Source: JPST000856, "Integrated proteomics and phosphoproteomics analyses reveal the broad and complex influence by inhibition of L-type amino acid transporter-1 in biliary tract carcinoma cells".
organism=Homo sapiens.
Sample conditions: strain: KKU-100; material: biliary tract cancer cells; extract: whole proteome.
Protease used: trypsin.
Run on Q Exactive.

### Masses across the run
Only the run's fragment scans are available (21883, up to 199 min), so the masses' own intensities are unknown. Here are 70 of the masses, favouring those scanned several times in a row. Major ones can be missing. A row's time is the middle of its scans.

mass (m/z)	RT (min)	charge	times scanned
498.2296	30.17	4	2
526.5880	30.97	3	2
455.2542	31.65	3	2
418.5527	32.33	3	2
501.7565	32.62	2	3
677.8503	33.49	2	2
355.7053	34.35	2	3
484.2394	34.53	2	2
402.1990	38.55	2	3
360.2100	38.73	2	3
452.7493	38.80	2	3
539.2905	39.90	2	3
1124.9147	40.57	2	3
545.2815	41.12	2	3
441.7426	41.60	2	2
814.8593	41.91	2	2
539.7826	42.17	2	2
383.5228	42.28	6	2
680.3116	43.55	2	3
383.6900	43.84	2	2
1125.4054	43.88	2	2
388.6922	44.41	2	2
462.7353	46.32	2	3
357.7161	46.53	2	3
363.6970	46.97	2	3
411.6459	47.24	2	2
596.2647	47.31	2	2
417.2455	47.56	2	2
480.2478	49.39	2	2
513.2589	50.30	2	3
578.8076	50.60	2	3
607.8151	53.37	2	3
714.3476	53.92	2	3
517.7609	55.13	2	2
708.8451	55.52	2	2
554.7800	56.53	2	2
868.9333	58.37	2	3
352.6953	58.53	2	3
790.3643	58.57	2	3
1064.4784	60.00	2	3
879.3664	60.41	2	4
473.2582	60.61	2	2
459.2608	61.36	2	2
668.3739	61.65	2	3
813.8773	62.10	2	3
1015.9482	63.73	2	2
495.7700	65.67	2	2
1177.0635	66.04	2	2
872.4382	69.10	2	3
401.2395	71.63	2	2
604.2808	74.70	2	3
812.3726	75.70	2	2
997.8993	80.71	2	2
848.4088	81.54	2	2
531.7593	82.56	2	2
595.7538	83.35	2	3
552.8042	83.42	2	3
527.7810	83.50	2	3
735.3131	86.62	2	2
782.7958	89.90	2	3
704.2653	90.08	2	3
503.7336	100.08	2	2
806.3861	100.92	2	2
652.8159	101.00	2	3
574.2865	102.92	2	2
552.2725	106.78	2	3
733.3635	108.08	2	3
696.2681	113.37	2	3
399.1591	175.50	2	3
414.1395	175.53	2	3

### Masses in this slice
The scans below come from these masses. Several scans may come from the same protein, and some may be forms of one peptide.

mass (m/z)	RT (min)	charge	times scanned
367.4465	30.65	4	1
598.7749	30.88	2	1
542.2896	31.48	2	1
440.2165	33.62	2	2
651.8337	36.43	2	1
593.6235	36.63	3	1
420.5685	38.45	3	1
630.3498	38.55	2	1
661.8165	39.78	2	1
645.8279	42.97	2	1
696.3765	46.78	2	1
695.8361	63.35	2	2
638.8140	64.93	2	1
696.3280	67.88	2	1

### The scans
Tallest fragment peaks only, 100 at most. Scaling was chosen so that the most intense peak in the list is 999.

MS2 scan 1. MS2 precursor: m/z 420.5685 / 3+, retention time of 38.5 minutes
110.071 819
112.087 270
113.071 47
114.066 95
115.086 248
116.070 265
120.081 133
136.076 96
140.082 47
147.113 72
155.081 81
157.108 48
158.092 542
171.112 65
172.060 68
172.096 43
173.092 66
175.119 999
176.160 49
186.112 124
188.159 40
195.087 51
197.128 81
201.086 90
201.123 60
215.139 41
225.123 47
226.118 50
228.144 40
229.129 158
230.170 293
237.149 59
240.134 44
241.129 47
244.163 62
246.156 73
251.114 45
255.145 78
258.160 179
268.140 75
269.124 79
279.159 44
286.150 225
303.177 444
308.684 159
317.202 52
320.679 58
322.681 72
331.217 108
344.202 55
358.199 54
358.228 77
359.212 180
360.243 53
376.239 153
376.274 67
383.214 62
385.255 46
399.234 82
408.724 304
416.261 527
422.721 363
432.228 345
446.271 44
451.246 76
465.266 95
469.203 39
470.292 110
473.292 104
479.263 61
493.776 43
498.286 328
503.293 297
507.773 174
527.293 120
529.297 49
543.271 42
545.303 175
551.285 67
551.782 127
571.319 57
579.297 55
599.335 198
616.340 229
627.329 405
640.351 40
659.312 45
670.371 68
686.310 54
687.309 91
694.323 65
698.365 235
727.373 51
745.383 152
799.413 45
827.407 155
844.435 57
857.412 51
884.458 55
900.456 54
Candidates:
1) [+229.1629]-EREAELGAR: confident
Protein: Polyadenylate-binding protein 1 (PABPC1, P11940) (or a close relative)
What each peak is:
mz,ion
112.087,imm(R-17)
157.108,y(1)-18
158.092,y(1)-17
171.112,internal LG
173.092,internal EA-28
175.119,y(1)
201.086,internal EA
228.144,y(2)-18
229.129,y(2)-17
230.170,intact tag
246.156,y(2)
258.160,b(2)^2
286.150,y(3)-17
303.177,y(3)
322.681,b(3)^2
331.217,a(1)
358.199,b(4)^2
359.212,b(1)
399.234,y(4)-17
416.261,y(4)
422.721,b(5)^2
451.246,y(8)^2
479.263,b(6)^2
498.286,b(2)-17
507.773,b(7)^2
527.293,y(5)-18
545.303,y(5)
616.340,y(6)
627.329,b(3)-17
698.365,b(4)-17
727.373,y(7)-18
745.383,y(7)
827.407,b(5)-17
844.435,b(5)
884.458,y(8)-17

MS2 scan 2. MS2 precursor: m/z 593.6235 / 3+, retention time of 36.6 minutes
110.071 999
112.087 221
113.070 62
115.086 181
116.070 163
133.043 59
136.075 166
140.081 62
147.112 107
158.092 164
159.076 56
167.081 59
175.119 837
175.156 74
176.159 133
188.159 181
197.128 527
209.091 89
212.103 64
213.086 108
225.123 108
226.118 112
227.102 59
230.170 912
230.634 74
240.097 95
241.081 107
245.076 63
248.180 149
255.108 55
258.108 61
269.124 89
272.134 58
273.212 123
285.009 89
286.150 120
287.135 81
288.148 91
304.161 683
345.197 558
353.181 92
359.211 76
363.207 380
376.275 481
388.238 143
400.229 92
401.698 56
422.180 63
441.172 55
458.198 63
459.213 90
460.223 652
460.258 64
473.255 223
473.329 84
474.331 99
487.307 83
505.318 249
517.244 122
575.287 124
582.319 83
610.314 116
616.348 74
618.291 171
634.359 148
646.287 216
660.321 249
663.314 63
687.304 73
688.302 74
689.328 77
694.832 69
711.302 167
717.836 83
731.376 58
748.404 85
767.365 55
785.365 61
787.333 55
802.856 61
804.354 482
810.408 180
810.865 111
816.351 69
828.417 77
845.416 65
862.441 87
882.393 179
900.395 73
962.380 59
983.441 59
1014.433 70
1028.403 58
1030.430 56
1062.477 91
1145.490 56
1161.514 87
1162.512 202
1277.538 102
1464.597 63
Candidates:
1) [+229.1629]-DN[+0.9840]GERDNNEEK[+229.1629]: confident
Protein: WW domain-binding protein 11 (WBP11, Q9Y2W2)
What each peak is:
mz,ion
112.087,imm(R-17)
230.170,intact tag
345.197,b(1)
376.275,y(1)
401.698,b(5)^2
458.198,internal N[+0.9840]GER
459.213,b(6)^2
460.223,b(2)
487.307,y(2)-18
505.318,y(2)
517.244,b(3)
616.348,y(3)-18
618.291,a(4)
634.359,y(3)
646.287,b(4)
660.321,y(9)^2
717.836,y(10)^2
731.376,y(4)-17
748.404,y(4)
785.365,b(5)-17
845.416,y(5)-17
862.441,y(5)
900.395,b(6)-17
1014.433,b(7)-17
1145.490,b(8)

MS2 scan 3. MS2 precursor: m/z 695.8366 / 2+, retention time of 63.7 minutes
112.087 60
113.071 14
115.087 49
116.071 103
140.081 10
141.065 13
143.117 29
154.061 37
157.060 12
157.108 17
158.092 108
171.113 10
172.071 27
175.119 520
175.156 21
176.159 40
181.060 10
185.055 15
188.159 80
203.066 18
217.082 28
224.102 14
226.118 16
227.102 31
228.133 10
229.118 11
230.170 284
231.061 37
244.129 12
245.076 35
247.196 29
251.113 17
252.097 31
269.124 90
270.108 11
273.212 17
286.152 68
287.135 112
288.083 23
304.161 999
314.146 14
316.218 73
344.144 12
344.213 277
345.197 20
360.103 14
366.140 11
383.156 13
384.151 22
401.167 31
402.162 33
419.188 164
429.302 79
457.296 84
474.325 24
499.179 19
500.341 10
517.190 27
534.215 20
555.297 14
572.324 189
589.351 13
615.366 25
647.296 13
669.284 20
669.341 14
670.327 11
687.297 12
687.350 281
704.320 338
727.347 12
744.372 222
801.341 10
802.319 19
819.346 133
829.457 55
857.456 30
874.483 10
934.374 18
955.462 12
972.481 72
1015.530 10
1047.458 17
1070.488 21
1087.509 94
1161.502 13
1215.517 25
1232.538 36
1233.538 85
Candidates:
1) [+229.1629]-NLDDGIDDER: confident
Protein: Polyadenylate-binding protein 1 (PABPC1, P11940) (or a close relative)
What each peak is:
mz,ion
112.087,imm(R-17)
143.117,internal GI-28
157.108,y(1)-18
158.092,y(1)-17
171.113,internal GI
175.119,y(1)
203.066,internal DD-28
217.082,internal DE-28
229.118,internal LD
230.170,intact tag
231.061,internal DD
245.076,internal DE
286.152,y(2)-18
287.135,y(2)-17
288.083,internal DDG
304.161,y(2)
316.218,a(1)
344.144,internal LDD
344.213,b(1)
360.103,internal DDE
401.167,internal LDDG
402.162,y(3)-17
419.188,y(3)
429.302,a(2)
457.296,b(2)
517.190,y(4)-17
534.215,y(4)
555.297,b(3)-17
572.324,b(3)
647.296,y(5)
669.341,b(4)-18
670.327,b(4)-17
687.297,y(6)-17
687.350,b(4)
704.320,y(6)
727.347,b(5)-17
744.372,b(5)
801.341,y(7)-18
802.319,y(7)-17
819.346,y(7)
829.457,a(6)
857.456,b(6)
934.374,y(8)
955.462,b(7)-17
972.481,b(7)
1047.458,y(9)
1070.488,b(8)-17
1087.509,b(8)

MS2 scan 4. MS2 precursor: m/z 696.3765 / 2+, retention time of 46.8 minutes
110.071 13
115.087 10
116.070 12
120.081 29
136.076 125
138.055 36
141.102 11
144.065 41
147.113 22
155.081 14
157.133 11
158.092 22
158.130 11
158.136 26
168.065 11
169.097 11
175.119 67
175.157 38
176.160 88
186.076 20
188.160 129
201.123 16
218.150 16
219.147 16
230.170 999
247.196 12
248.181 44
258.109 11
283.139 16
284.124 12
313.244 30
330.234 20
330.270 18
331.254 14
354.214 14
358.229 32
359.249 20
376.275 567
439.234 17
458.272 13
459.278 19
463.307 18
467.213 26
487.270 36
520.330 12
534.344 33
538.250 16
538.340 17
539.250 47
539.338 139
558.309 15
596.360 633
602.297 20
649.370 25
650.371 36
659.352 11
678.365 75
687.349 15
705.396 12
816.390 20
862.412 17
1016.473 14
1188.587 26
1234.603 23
Candidates:
1) [+229.1629]-QEAEEAEK[+229.1629]: likely
Protein: Zinc finger protein 318 (ZNF318, Q5VUA4), if the peptide is right
What each peak is:
mz,ion
230.170,intact tag
330.234,a(1)
358.229,b(1)
359.249,y(1)-17
376.275,y(1)
459.278,a(2)
487.270,b(2)
558.309,b(3)
659.352,a(4)
687.349,b(4)
705.396,y(4)
816.390,b(5)
1016.473,b(7)

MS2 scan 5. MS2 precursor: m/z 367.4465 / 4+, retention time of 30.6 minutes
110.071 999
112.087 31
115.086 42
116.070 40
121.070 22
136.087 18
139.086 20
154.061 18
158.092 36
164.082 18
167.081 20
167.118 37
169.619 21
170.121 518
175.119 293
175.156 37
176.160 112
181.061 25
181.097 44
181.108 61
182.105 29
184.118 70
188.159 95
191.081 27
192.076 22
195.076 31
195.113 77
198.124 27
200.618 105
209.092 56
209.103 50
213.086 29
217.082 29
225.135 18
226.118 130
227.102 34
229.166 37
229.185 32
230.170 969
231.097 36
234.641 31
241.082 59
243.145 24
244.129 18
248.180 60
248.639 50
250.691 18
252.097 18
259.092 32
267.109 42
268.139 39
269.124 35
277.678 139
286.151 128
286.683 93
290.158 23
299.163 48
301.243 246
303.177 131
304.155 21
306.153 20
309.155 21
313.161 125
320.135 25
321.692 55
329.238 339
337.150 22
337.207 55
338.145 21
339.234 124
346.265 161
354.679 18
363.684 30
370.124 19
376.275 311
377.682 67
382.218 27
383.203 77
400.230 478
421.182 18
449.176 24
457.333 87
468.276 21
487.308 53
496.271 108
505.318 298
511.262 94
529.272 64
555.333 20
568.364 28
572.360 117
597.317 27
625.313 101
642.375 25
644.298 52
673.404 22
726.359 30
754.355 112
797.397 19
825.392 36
Candidates:
1) [+229.1629]-HEEEAHEK[+229.1629]: confident
Protein: Citron Rho-interacting kinase (CIT, O14578)
What each peak is:
mz,ion
110.071,imm(H)
184.118,b(1)^2
230.170,intact tag
248.639,b(2)^2
304.155,b(3)-18^2
313.161,b(3)^2
320.135,internal EAH-18
321.692,y(3)^2
338.145,internal EAH
339.234,a(1)
376.275,y(1)
377.682,b(4)^2
468.276,a(2)
487.308,y(2)-18
496.271,b(2)
505.318,y(2)
597.317,a(3)
625.313,b(3)
642.375,y(3)
726.359,a(4)
754.355,b(4)
797.397,a(5)
825.392,b(5)

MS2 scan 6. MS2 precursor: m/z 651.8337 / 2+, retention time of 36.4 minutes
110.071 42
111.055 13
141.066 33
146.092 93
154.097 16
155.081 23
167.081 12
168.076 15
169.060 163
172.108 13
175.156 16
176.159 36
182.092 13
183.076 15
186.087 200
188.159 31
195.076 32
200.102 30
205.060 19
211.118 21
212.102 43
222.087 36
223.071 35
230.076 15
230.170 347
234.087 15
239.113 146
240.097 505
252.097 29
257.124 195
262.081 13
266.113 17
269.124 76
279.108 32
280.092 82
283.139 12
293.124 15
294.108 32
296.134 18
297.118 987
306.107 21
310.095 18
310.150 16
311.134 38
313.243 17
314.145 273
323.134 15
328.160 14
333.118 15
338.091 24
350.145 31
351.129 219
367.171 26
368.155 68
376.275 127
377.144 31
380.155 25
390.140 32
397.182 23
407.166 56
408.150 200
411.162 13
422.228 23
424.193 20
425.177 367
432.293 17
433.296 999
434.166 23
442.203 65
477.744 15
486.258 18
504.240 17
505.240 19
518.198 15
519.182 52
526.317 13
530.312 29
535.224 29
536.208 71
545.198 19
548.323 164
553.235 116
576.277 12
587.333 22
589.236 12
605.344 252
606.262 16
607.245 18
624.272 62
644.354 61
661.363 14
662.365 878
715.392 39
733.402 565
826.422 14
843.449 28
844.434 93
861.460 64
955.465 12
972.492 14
Candidates:
1) QGQQQAGGDGK[+229.1629]: confident
Protein: a variant or close relative of Heterogeneous nuclear ribonucleoprotein U (HNRNPU, Q00839)
What each peak is:
mz,ion
168.076,b(2)-18
169.060,b(2)-17
172.108,internal QA-28
186.087,b(2)
200.102,internal QA
230.076,internal GGD
230.170,intact tag
257.124,internal QQ
296.134,b(3)-18
297.118,b(3)-17
314.145,b(3)
328.160,internal QQA
376.275,y(1)
422.228,y(7)-18^2
424.193,b(4)-18
425.177,b(4)-17
433.296,y(2)
442.203,b(4)
486.258,y(8)-18^2
530.312,y(3)-18
548.323,y(3)
553.235,b(5)-17
587.333,y(4)-18
605.344,y(4)
624.272,b(6)-17
644.354,y(5)-18
662.365,y(5)
715.392,y(6)-18
733.402,y(6)
843.449,y(7)-18
844.434,y(7)-17
861.460,y(7)
972.492,y(8)-17

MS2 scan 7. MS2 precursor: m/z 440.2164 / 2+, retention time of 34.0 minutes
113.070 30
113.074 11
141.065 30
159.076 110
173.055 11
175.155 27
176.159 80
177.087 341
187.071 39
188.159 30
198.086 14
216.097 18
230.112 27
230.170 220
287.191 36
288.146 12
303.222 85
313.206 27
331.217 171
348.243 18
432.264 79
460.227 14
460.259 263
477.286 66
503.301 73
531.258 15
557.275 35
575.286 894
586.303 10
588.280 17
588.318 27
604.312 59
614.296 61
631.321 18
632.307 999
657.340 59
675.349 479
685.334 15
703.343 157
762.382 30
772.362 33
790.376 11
Candidates:
1) [+229.1629]-TEN[+0.9840]GASA: confident
Protein: Parathymosin (PTMS, P20962)
What each peak is:
mz,ion
159.076,y(2)-18
173.055,internal N[+0.9840]G
177.087,y(2)
198.086,internal GAS-18
216.097,internal GAS
230.112,y(3)-18
230.170,intact tag
303.222,a(1)
331.217,b(1)
432.264,a(2)
460.259,b(2)
557.275,b(3)-18
575.286,b(3)
604.312,a(4)
614.296,b(4)-18
632.307,b(4)
675.349,a(5)
685.334,b(5)-18
703.343,b(5)
762.382,a(6)
772.362,b(6)-18
790.376,b(6)

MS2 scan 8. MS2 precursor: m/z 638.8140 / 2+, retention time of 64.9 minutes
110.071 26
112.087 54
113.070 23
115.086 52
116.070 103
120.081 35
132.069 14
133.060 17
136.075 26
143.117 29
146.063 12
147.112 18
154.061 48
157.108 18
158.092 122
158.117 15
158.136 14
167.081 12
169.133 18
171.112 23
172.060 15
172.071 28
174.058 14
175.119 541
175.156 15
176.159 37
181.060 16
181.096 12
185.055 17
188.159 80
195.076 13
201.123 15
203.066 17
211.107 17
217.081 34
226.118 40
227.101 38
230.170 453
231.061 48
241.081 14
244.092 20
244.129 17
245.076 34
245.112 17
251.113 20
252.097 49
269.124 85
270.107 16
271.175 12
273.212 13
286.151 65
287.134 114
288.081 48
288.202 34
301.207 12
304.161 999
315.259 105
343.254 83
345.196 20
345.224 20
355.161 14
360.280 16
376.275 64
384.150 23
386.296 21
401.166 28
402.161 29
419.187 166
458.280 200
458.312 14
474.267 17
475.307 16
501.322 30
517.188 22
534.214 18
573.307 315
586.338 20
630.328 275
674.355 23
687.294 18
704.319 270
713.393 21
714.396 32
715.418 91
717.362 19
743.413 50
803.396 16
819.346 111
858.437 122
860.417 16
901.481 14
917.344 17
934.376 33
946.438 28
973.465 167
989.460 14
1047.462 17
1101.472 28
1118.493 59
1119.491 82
Against scan 3, the neutral mass is about 114.05 Da lighter. The peaks in common include that scan's y(1), y(2), y(3), y(4), y(6), y(7) and y(8). Moved by the same mass: scan 3's b(2) to 343.254 (b(1) here), b(3) to 458.280 (b(2) here), b(4) to 573.307 (b(3) here), b(5) to 630.328 (b(4) here), b(6) to 743.413 (b(5) here).
Candidates:
1) [+229.1629]-LDDGIDDER: confident
Protein: Polyadenylate-binding protein 1 (PABPC1, P11940) (or a close relative)
What each peak is:
mz,ion
112.087,imm(R-17)
143.117,internal GI-28
157.108,y(1)-18
158.092,y(1)-17
171.112,internal GI
175.119,y(1)
203.066,internal DD-28
217.081,internal DE-28
230.170,intact tag
231.061,internal DD
245.076,internal DE
286.151,y(2)-18
287.134,y(2)-17
288.081,internal DDG
304.161,y(2)
315.259,a(1)
343.254,b(1)
401.166,internal DDGI
402.161,y(3)-17
419.187,y(3)
458.280,b(2)
517.188,y(4)-17
534.214,y(4)
573.307,b(3)
630.328,b(4)
687.294,y(6)-17
704.319,y(6)
715.418,a(5)
743.413,b(5)
819.346,y(7)
858.437,b(6)
917.344,y(8)-17
934.376,y(8)
973.465,b(7)

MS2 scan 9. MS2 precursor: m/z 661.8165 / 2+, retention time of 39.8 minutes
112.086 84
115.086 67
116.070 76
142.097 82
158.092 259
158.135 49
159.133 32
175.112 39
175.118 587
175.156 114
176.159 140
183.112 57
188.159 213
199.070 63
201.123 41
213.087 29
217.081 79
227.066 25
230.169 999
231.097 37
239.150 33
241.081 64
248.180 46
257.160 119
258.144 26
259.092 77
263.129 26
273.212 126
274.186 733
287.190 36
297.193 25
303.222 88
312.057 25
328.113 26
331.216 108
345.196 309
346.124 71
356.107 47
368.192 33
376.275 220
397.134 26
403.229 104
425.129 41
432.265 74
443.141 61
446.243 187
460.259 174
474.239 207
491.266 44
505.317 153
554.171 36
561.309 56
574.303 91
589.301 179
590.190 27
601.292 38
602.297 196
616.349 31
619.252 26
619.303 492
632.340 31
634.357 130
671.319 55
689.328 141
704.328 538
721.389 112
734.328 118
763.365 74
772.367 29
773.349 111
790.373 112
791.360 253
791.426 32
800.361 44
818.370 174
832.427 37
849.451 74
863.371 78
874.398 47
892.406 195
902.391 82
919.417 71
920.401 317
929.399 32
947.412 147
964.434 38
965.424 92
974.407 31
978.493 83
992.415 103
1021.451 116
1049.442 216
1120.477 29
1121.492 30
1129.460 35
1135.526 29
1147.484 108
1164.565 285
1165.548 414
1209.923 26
Candidates:
1) [+229.1629]-TEEDSEEVR: confident
Protein: Hsp90 co-chaperone Cdc37 (CDC37, Q16543)
What each peak is:
mz,ion
112.086,imm(R-17)
158.092,y(1)-17
175.118,y(1)
230.169,intact tag
257.160,y(2)-17
274.186,y(2)
303.222,a(1)
328.113,internal SEE-18
331.216,b(1)
346.124,internal SEE
403.229,y(3)
432.265,a(2)
460.259,b(2)
561.309,a(3)
589.301,b(3)
601.292,y(5)-18
619.303,y(5)
704.328,b(4)
734.328,y(6)
763.365,a(5)
773.349,b(5)-18
791.360,b(5)
863.371,y(7)
892.406,a(6)
902.391,b(6)-18
920.401,b(6)
974.407,y(8)-18
992.415,y(8)
1021.451,a(7)
1049.442,b(7)
Looks chimeric with: [+229.1629]-DEQSEEK[+229.1629], 2+, precursor 661.84. Ions: y(1) 376.275, b(2) 474.239, y(2) 505.317, b(3) 602.297, y(3) 634.357, b(4) 689.328, y(4) 721.389, b(5) 818.370, y(5) 849.451, b(6) 947.412, y(6) 978.493

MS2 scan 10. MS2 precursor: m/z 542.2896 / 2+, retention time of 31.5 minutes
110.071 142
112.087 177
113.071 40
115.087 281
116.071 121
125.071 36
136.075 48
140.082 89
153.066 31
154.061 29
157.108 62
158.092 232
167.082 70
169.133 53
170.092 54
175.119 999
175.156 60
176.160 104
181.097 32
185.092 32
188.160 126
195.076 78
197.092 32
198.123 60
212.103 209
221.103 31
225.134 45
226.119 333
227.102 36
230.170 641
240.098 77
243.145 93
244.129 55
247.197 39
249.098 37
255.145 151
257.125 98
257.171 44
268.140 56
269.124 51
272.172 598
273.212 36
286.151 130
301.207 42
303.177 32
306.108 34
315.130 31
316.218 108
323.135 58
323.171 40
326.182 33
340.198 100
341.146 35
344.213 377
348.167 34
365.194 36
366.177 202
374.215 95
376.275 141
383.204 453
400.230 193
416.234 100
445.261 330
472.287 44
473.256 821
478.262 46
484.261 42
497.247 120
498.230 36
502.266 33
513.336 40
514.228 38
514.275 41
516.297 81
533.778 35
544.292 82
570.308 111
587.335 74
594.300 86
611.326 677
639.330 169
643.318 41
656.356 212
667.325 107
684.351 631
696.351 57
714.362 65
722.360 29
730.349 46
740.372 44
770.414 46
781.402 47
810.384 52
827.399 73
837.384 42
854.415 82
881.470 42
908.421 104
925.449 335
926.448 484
Candidates:
1) [+229.1629]-NEPNPQR: probable
Protein: Beta-1,4-galactosyltransferase 1 (B4GALT1, P15291) (or a close relative)
What each peak is:
mz,ion
112.087,imm(R-17)
157.108,y(1)-18
158.092,y(1)-17
175.119,y(1)
198.123,internal PQ-28
212.103,internal PN
226.119,internal PQ
227.102,internal EP
230.170,intact tag
286.151,y(2)-17
303.177,y(2)
316.218,a(1)
323.135,internal EPN-18
341.146,internal EPN
344.213,b(1)
383.204,y(3)-17
400.230,y(3)
445.261,a(2)
473.256,b(2)
497.247,y(4)-17
514.275,y(4)
533.778,p-17^2
570.308,b(3)
594.300,y(5)-17
611.326,y(5)
656.356,a(4)
667.325,b(4)-17
684.351,b(4)
722.360,y(6)-18
740.372,y(6)
781.402,b(5)

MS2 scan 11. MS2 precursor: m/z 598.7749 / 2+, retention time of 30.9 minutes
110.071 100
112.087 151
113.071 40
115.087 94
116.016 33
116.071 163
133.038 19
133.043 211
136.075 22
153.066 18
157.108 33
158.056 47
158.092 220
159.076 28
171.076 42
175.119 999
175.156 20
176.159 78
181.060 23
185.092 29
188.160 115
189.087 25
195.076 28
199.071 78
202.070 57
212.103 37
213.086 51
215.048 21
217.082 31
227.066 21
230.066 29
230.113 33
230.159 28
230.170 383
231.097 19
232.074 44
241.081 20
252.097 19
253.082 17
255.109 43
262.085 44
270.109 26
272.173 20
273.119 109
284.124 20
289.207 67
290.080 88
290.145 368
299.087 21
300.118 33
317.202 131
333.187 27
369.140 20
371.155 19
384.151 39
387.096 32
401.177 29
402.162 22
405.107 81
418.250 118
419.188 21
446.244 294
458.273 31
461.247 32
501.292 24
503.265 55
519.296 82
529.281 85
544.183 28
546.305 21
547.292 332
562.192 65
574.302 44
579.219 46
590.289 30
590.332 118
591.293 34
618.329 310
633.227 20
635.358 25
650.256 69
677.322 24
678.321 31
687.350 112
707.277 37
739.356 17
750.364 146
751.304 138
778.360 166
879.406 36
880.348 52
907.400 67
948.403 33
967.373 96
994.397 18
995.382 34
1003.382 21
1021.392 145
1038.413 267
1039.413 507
Candidates:
1) [+229.1629]-SETAC[+57.0215]EDR: confident
Protein: Uridine-cytidine kinase-like 1 (UCKL1, Q9NWZ5)
What each peak is:
mz,ion
112.087,imm(R-17)
133.043,imm(C(cam))
157.108,y(1)-18
158.092,y(1)-17
175.119,y(1)
213.086,internal ET-18
230.170,intact tag
231.097,internal ET
232.074,internal AC[+57.0215]
262.085,internal C[+57.0215]E-28
273.119,y(2)-17
289.207,a(1)
290.080,internal C[+57.0215]E
290.145,y(2)
317.202,b(1)
387.096,internal C[+57.0215]ED-18
401.177,y(3)-18
402.162,y(3)-17
405.107,internal C[+57.0215]ED
418.250,a(2)
419.188,y(3)
446.244,b(2)
519.296,a(3)
529.281,b(3)-18
547.292,b(3)
562.192,y(4)-17
579.219,y(4)
590.332,a(4)
618.329,b(4)
633.227,y(5)-17
650.256,y(5)
750.364,a(5)
751.304,y(6)
778.360,b(5)
879.406,a(6)
880.348,y(7)
907.400,b(6)

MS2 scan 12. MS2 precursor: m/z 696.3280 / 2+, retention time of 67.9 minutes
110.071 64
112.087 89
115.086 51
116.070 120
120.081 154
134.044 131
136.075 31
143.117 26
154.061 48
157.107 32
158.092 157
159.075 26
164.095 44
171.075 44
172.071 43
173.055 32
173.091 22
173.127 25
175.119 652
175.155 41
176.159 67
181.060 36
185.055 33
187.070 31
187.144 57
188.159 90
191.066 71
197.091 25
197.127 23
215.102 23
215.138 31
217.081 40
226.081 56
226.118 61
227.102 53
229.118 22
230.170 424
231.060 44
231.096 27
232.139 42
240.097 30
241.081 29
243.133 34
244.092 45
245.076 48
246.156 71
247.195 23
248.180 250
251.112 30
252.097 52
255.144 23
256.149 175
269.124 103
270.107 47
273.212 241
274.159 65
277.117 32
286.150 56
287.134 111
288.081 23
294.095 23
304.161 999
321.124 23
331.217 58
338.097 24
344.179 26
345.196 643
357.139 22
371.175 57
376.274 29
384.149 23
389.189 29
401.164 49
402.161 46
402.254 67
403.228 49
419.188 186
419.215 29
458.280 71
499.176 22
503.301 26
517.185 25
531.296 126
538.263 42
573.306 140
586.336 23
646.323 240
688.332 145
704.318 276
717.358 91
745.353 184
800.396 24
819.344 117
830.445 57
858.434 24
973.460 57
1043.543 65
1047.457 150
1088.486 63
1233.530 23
Relative to scan 3, this peptide measures about 0.98 Da heavier. Shared peaks include that scan's y(1), y(2), y(3), y(6), y(7) and y(9). Shifted by that mass: that scan's b(1) to 345.196, b(2) to 458.280, b(3) to 573.306, b(4) to 688.332, b(5) to 745.353.
Candidates:
1) [+229.1629]-N[+0.9840]LDDGIDDER: confident
Protein: Polyadenylate-binding protein 1 (PABPC1, P11940) (or a close relative)
What each peak is:
mz,ion
112.087,imm(R-17)
157.107,y(1)-18
158.092,y(1)-17
173.055,internal DG
175.119,y(1)
217.081,internal DE-28
229.118,internal LD
230.170,intact tag
231.060,internal DD
245.076,internal DE
286.150,y(2)-18
287.134,y(2)-17
288.081,internal DDG
304.161,y(2)
345.196,b(1)
401.164,internal LDDG
402.161,y(3)-17
419.188,y(3)
458.280,b(2)
517.185,y(4)-17
573.306,b(3)
688.332,b(4)
704.318,y(6)
717.358,a(5)
745.353,b(5)
819.344,y(7)
830.445,a(6)
858.434,b(6)
973.460,b(7)
1047.457,y(9)
1088.486,b(8)

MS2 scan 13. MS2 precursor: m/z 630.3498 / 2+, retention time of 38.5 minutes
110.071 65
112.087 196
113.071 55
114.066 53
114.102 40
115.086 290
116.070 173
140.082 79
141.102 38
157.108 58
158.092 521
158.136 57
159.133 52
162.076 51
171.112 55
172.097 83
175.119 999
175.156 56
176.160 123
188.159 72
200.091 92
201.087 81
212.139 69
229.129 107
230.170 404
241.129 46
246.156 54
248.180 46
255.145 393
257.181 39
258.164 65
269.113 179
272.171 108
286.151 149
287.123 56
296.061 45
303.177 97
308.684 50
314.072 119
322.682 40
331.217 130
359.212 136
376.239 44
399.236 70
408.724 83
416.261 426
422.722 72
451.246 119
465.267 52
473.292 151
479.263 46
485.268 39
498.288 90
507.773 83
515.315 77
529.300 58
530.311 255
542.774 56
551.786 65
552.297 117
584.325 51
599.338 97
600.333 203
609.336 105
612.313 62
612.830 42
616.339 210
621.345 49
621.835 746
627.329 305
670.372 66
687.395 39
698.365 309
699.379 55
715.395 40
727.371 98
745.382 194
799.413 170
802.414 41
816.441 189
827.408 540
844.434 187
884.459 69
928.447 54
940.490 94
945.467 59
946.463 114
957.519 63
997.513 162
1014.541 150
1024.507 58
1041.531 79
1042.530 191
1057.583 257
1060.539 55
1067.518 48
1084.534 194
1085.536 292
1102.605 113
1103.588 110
The same neutral mass as scan 1, in a different charge state and at about the same time. Shared peaks include that scan's b(7)^2, y(1), y(2), y(3), y(4), y(6), y(7) and y(8)^2.
Candidates:
1) [+229.1629]-EREAELGAR: confident
Protein: Polyadenylate-binding protein 1 (PABPC1, P11940) (or a close relative)
What each peak is:
mz,ion
112.087,imm(R-17)
157.108,y(1)-18
158.092,y(1)-17
171.112,internal LG
175.119,y(1)
201.087,internal EA
229.129,y(2)-17
230.170,intact tag
246.156,y(2)
286.151,y(3)-17
303.177,y(3)
331.217,a(1)
359.212,b(1)
399.236,y(4)-17
416.261,y(4)
422.722,b(5)^2
451.246,y(8)^2
479.263,b(6)^2
498.288,b(2)-17
507.773,b(7)^2
515.315,b(2)
616.339,y(6)
621.345,p-18^2
621.835,p-17^2
627.329,b(3)-17
687.395,a(4)
698.365,b(4)-17
715.395,b(4)
727.371,y(7)-18
745.382,y(7)
816.441,a(5)
827.408,b(5)-17
844.434,b(5)
884.459,y(8)-17
940.490,b(6)-17
957.519,b(6)
997.513,b(7)-17
1014.541,b(7)

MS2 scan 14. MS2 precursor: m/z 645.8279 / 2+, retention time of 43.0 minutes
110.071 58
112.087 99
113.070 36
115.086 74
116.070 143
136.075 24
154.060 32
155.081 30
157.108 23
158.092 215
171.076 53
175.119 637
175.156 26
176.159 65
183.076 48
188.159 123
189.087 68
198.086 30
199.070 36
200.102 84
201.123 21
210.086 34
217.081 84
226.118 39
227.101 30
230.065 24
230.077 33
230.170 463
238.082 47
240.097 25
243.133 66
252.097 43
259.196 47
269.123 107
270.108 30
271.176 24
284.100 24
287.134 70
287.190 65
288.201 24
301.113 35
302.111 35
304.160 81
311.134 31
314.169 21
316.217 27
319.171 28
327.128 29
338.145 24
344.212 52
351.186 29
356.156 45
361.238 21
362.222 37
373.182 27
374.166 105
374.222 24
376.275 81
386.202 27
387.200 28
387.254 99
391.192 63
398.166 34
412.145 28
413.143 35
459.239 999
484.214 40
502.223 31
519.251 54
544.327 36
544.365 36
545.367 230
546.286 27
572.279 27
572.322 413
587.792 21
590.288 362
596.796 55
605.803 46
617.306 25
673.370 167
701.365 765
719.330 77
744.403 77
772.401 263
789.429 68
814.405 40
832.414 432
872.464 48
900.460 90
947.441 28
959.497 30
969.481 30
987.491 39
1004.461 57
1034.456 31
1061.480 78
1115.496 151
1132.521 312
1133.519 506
Candidates:
1) [+229.1629]-GGDIEAQSER: confident
Protein: Ankyrin repeat and KH domain-containing protein 1 (ANKHD1, Q8IWZ3)
What each peak is:
mz,ion
112.087,imm(R-17)
157.108,y(1)-18
158.092,y(1)-17
175.119,y(1)
189.087,internal SE-28
199.070,internal SE-18
200.102,internal AQ
217.081,internal SE
230.170,intact tag
243.133,internal IE
259.196,a(1)
287.134,y(2)-17
287.190,b(1)
304.160,y(2)
314.169,internal IEA
316.217,a(2)
344.212,b(2)
373.182,y(3)-18
374.166,y(3)-17
391.192,y(3)
459.239,b(3)
502.223,y(4)-17
519.251,y(4)
544.327,a(4)
572.279,y(5)-18
572.322,b(4)
590.288,y(5)
673.370,a(5)
701.365,b(5)
719.330,y(6)
744.403,a(6)
772.401,b(6)
814.405,y(7)-18
832.414,y(7)
872.464,a(7)
900.460,b(7)
947.441,y(8)
959.497,a(8)
969.481,b(8)-18
987.491,b(8)
1004.461,y(9)

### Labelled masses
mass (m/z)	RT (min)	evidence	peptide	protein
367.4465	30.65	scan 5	[+229.1629]-HEEEAHEK[+229.1629]	CIT
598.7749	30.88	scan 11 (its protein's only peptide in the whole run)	[+229.1629]-SETAC[+57.0215]EDR	UCKL1 (rests on one peptide)
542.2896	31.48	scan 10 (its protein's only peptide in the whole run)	[+229.1629]-NEPNPQR	B4GALT1 (or a close relative) (rests on one peptide)
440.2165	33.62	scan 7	[+229.1629]-TEN[+0.9840]GASA	PTMS
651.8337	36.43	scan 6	QGQQQAGGDGK[+229.1629]	a variant or close relative of HNRNPU
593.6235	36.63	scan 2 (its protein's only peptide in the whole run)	[+229.1629]-DN[+0.9840]GERDNNEEK[+229.1629]	WBP11 (rests on one peptide)
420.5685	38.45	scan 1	[+229.1629]-EREAELGAR	PABPC1 (or a close relative)
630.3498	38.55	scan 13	[+229.1629]-EREAELGAR	PABPC1 (or a close relative)
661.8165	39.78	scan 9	[+229.1629]-TEEDSEEVR	CDC37
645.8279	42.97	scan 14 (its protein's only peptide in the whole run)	[+229.1629]-GGDIEAQSER	ANKHD1 (rests on one peptide)
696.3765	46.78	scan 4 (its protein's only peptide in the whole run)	[+229.1629]-QEAEEAEK[+229.1629] (uncertain)	ZNF318, if the peptide is right (rests on one peptide)
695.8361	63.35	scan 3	[+229.1629]-NLDDGIDDER	PABPC1 (or a close relative)
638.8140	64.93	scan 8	[+229.1629]-LDDGIDDER	PABPC1 (or a close relative)
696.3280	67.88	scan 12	[+229.1629]-N[+0.9840]LDDGIDDER	PABPC1 (or a close relative)

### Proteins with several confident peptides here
- Scans 1, 3, 8, 12 and 13: 3 peptides of Polyadenylate-binding protein 1 (PABPC1, P11940). These scans cover residues 178-186 and 300-309 of its 636 residues. Each could also come from a close relative.